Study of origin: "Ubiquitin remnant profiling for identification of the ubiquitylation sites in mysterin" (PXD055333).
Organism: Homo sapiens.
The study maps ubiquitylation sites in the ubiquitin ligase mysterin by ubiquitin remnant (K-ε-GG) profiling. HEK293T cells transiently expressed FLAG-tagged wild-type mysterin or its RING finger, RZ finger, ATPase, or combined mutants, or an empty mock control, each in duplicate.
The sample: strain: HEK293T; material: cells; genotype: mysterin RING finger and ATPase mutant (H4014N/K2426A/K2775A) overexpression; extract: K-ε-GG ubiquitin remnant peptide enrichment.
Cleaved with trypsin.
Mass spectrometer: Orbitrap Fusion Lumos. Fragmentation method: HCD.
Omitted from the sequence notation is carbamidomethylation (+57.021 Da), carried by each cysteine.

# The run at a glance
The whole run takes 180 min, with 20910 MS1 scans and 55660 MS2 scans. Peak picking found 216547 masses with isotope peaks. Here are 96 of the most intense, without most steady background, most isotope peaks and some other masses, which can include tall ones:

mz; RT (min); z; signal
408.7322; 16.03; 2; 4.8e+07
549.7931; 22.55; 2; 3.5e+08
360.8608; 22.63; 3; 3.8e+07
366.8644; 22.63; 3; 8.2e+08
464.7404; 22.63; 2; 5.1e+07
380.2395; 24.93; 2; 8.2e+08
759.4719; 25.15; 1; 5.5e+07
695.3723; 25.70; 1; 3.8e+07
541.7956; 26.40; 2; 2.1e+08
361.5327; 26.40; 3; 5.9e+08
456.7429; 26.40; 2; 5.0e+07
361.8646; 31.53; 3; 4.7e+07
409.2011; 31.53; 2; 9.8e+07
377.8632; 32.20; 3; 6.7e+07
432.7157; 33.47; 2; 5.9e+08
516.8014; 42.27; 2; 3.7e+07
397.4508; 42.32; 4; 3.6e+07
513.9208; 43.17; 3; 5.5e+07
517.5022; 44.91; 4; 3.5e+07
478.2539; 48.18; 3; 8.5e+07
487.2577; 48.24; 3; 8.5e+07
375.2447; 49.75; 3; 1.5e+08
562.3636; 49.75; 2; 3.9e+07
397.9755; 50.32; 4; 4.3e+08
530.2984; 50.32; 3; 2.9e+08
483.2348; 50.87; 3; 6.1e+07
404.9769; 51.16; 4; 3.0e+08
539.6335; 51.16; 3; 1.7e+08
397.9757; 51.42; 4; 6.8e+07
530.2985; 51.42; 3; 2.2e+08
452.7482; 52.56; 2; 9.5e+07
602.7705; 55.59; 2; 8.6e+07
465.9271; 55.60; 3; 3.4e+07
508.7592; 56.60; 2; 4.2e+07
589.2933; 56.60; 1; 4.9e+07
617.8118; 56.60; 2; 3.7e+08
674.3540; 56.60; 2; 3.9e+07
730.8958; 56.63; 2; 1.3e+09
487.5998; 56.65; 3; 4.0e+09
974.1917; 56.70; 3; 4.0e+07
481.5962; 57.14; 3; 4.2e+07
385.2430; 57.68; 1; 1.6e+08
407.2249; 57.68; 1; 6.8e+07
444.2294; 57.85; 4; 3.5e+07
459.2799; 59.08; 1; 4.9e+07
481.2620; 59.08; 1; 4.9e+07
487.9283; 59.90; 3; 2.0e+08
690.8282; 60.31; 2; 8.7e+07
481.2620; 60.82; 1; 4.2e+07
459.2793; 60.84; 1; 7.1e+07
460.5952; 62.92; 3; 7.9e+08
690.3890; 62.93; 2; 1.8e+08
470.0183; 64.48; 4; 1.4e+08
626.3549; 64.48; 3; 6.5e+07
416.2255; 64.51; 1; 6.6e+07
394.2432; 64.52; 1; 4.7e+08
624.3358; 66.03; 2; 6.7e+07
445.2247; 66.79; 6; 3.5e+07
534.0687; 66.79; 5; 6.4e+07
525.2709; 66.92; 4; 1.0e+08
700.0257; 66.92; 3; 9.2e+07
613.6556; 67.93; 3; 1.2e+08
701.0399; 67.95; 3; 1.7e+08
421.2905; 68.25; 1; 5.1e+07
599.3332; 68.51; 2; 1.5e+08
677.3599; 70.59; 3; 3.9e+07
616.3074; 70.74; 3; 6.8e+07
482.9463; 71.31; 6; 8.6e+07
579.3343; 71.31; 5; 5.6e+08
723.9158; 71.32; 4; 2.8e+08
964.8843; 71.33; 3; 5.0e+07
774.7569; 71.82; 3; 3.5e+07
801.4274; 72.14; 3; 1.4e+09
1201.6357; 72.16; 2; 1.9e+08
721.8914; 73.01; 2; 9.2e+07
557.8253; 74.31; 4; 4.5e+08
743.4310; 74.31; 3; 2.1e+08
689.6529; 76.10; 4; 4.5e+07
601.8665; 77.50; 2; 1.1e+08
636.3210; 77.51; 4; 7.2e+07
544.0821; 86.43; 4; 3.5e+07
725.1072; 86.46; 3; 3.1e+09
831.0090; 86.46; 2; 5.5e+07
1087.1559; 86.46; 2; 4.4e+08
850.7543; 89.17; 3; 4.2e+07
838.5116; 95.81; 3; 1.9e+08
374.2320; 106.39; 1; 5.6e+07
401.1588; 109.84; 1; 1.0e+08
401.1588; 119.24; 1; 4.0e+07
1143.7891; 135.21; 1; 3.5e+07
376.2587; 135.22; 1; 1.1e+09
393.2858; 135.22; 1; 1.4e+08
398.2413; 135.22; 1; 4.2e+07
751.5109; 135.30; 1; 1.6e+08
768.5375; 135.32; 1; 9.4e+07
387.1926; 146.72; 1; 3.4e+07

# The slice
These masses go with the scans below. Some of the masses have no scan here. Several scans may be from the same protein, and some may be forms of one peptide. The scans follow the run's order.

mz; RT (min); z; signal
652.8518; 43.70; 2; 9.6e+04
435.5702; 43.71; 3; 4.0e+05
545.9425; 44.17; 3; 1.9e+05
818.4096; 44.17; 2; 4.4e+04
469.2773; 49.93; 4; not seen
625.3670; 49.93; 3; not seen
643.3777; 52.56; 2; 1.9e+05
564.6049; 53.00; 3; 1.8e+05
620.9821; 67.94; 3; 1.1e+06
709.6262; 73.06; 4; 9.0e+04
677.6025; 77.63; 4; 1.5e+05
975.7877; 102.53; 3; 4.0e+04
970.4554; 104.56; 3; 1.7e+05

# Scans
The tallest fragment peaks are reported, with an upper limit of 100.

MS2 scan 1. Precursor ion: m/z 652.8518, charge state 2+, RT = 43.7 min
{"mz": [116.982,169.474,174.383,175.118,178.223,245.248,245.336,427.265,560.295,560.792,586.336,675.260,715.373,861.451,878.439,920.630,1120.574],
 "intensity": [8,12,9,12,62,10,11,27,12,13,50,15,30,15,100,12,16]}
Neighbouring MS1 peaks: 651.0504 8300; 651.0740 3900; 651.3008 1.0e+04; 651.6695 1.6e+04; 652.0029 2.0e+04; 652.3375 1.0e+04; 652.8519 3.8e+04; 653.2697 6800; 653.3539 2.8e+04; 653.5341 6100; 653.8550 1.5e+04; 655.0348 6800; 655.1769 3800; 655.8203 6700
Identified fragments: 175.118 y1; 427.265 b3; 560.792 y8(2+); 586.336 y5; 715.373 y6; 878.439 y7; 1120.574 y8
Top hit: ALK[+114.0429]YEPTNVR [firm, 99%]

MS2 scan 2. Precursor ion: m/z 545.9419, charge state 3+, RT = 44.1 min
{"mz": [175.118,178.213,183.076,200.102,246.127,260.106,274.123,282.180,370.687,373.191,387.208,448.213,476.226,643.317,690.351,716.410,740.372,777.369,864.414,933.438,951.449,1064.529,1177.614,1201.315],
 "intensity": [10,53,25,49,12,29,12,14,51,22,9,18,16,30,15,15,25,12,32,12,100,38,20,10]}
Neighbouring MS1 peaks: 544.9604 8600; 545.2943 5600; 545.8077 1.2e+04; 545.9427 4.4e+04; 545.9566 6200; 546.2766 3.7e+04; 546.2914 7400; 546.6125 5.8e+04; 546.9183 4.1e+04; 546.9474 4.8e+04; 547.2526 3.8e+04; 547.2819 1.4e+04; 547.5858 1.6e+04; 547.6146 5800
Identified fragments: 175.118 y1; 183.076 b2-NH3; 200.102 b2; 246.127 int(CL-CO); 260.106 int(VC); 274.123 int(CL); 373.191 int(VCL); 387.208 int(CLI); 448.213 y4; 476.226 y8(2+); 690.351 y5; 864.414 y7; 933.438 y8-H2O; 951.449 y8; 1064.529 y9; 1177.614 y10
Top hit: AQVCLISSSK[+114.0429]SGER [firm, 99%]

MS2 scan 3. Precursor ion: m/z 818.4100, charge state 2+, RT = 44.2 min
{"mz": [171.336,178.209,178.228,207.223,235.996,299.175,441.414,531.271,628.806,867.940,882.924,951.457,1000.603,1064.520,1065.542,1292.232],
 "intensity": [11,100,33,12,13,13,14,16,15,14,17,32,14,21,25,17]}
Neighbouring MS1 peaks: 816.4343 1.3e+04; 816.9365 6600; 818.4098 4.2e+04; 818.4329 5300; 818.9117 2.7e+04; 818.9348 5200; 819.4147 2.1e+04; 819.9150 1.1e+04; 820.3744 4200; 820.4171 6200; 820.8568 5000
Identified fragments: 299.175 b3; 951.457 y8; 1064.520 y9
Top hit: AQVCLISSSK[+114.0429]SGER [tentative, 60%]; else another sequence or form [tentative, 40%]

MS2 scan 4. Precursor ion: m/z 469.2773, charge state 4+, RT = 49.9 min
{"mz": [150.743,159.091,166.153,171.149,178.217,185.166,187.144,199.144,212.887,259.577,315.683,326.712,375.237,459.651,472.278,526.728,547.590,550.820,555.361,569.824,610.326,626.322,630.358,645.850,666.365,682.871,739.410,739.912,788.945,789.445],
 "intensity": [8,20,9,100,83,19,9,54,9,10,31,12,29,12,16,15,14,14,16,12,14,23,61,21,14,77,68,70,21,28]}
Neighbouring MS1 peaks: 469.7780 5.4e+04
Identified fragments: 171.149 a2; 199.144 b2; 472.278 y4; 626.322 y9(2+); 682.871 y10(2+); 739.410 y11(2+); 739.912 y11(2+) M+1; 788.945 y12(2+); 789.445 y12(2+) M+1
Top hit: VVVVILDK[+114.0429]EHRPVEK [good, 85%]; else another sequence or form [speculative, 15%]

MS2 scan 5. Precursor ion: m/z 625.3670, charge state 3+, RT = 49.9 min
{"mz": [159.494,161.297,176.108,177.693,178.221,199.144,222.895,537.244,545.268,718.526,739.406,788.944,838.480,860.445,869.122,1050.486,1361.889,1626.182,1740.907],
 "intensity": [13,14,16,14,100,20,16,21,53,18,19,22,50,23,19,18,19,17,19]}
The same neutral mass as scan 4, in a different charge state and at about the same time. Shared peaks include that scan's b2, y11(2+) and y12(2+).
Identified fragments: 199.144 b2; 739.406 y11(2+); 788.944 y12(2+); 838.480 y13(2+)
Top hit: VVVVILDK[+114.0429]EHRPVEK [tentative, 50%]; else VVVVILDKEHRPVEK[+114.0429] [speculative, 10%]; else another sequence or form [tentative, 40%]
The peaks do not settle the modification site.

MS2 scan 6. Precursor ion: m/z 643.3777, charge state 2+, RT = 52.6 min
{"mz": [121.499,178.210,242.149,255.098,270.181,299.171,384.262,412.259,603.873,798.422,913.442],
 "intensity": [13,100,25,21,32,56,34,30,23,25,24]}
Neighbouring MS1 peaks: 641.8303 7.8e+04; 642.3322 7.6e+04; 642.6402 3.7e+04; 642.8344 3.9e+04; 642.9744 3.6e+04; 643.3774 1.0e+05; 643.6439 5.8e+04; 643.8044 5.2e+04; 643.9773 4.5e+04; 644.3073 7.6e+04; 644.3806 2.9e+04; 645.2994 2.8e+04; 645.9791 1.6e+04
Identified fragments: 242.149 b2; 299.171 int(QIG); 384.262 a4; 412.259 b4; 798.422 b8
Top hit: LQIGELSGK[+114.0429]VK [good, 85%]; else another sequence or form [speculative, 15%]

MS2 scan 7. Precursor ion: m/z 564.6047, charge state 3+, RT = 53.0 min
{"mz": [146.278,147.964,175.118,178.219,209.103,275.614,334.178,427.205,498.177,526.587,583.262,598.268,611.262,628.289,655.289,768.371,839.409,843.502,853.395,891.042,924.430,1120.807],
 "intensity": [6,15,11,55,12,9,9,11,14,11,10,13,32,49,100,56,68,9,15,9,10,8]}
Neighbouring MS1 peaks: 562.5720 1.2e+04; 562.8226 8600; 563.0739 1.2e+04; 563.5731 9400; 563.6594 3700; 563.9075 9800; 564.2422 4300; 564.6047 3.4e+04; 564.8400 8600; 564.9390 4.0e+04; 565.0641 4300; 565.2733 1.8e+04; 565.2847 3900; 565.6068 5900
Identified fragments: 175.118 y1; 209.103 b2; 334.178 int(LGY); 427.205 b6(2+); 498.177 b4; 598.268 y4; 611.262 b5; 655.289 y5; 768.371 y6; 839.409 y7; 853.395 b6; 924.430 b7
Top hit: HAECLK[+114.0429]ALGYMER [firm, 99%]

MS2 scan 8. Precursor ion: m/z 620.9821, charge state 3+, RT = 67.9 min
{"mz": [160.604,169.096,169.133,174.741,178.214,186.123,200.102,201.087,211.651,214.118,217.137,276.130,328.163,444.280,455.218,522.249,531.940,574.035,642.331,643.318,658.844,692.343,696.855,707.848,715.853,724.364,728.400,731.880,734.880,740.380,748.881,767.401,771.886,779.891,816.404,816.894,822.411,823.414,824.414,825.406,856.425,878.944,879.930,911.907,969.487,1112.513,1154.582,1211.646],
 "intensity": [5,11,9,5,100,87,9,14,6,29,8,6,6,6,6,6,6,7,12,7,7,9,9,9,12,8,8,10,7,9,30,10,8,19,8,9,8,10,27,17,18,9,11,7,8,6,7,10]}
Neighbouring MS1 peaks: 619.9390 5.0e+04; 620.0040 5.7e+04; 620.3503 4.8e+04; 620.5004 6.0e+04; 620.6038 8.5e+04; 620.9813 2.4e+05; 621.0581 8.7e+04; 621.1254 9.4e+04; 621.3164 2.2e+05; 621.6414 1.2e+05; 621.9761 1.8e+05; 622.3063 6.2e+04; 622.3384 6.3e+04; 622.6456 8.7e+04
Identified fragments: none made
Top hit: unassigned

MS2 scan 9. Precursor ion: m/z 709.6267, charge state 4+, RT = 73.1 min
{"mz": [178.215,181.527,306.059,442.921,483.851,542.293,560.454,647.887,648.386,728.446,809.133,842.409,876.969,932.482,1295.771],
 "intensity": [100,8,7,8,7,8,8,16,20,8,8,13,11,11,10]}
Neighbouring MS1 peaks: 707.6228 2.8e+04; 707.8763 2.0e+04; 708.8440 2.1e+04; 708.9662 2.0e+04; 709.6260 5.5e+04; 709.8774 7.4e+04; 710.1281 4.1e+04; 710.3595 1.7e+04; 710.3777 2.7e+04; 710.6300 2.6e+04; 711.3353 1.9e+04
Identified fragments: 647.887 y10(2+); 648.386 y10(2+) M+1; 728.446 y6; 876.969 y14(2+); 932.482 y15-NH3(2+)
Top hit: KIPQCSQLQEDVDPQK[+114.0429]VAFLLHK [tentative, 60%]; else another sequence or form [tentative, 40%]

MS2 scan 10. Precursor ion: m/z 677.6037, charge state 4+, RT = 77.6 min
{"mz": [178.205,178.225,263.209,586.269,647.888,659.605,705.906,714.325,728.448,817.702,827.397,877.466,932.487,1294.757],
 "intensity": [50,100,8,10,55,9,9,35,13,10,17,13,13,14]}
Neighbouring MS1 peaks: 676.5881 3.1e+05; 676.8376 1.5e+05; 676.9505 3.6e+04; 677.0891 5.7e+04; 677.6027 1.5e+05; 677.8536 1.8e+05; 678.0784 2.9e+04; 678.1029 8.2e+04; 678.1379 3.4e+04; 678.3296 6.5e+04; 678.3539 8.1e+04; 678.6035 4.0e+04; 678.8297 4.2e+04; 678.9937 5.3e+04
Identified fragments: 586.269 b5; 647.888 y10(2+); 714.325 b6; 728.448 y6; 827.397 b7; 932.487 y15-NH3(2+); 1294.757 y10
Top hit: IPQCSQLQEDVDPQK[+114.0429]VAFLLHK [tentative, 60%]; else another sequence or form [tentative, 40%]

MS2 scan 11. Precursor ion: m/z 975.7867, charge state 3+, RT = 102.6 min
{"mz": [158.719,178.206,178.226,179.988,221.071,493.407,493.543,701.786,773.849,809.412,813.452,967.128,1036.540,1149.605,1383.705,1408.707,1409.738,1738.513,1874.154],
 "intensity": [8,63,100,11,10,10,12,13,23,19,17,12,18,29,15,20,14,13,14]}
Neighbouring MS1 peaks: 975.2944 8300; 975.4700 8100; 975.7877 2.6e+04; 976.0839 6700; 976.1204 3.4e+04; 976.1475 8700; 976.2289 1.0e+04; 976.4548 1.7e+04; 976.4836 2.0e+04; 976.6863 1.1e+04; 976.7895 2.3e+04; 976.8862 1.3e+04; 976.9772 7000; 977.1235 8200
Identified fragments: 809.412 y7; 1036.540 y9; 1149.605 y10; 1408.707 y13
Top hit: DM[+15.9949]AK[+114.0429]SYYEANDVTSAINIIDEAFSK [tentative, 60%]; else another sequence or form [tentative, 40%]

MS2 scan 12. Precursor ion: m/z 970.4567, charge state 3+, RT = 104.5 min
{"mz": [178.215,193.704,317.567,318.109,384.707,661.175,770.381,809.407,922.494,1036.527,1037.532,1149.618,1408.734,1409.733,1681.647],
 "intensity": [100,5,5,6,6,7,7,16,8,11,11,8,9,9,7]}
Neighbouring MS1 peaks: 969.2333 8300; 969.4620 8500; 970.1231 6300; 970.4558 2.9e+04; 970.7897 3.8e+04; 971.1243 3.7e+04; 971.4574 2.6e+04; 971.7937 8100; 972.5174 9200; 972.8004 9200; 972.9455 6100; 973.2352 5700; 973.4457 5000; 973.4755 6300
Identified fragments: 318.109 b3; 809.407 y7; 922.494 y8; 1036.527 y9; 1037.532 y9 M+1; 1149.618 y10; 1408.734 y13; 1409.733 y13 M+1
Top hit: DMAK[+114.0429]SYYEANDVTSAINIIDEAFSK [good, 90%]

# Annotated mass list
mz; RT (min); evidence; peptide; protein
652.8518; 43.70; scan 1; ALK[+114.0429]YEPTNVR; GTF3C3
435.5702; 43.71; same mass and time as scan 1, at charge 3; ALK[+114.0429]YEPTNVR; GTF3C3
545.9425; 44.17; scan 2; AQVCLISSSK[+114.0429]SGER; GTF3C3
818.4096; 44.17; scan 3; AQVCLISSSK[+114.0429]SGER (uncertain); GTF3C3, if the peptide is right
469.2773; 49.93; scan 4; VVVVILDK[+114.0429]EHRPVEK; MAD2L2
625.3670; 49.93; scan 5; VVVVILDK[+114.0429]EHRPVEK (uncertain); MAD2L2, if the peptide is right
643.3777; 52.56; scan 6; LQIGELSGK[+114.0429]VK; MTCL2
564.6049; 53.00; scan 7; HAECLK[+114.0429]ALGYMER; GTF3C3
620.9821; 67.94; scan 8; unknown; -
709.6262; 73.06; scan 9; KIPQCSQLQEDVDPQK[+114.0429]VAFLLHK (uncertain); CENPL, if the peptide is right
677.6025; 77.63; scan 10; IPQCSQLQEDVDPQK[+114.0429]VAFLLHK (uncertain); CENPL, if the peptide is right
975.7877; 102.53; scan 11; DM[+15.9949]AK[+114.0429]SYYEANDVTSAINIIDEAFSK (uncertain); GTF3C3, if the peptide is right
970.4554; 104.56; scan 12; DMAK[+114.0429]SYYEANDVTSAINIIDEAFSK; GTF3C3

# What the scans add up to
- Scans 1, 2, 7 and 12: 4 peptides of General transcription factor 3C polypeptide 3 (GTF3C3, Q9Y5Q9). These scans cover residues 243-252, 295-319, 462-474 and 571-584 of its 886 residues. Scans 3 and 11 may belong here too.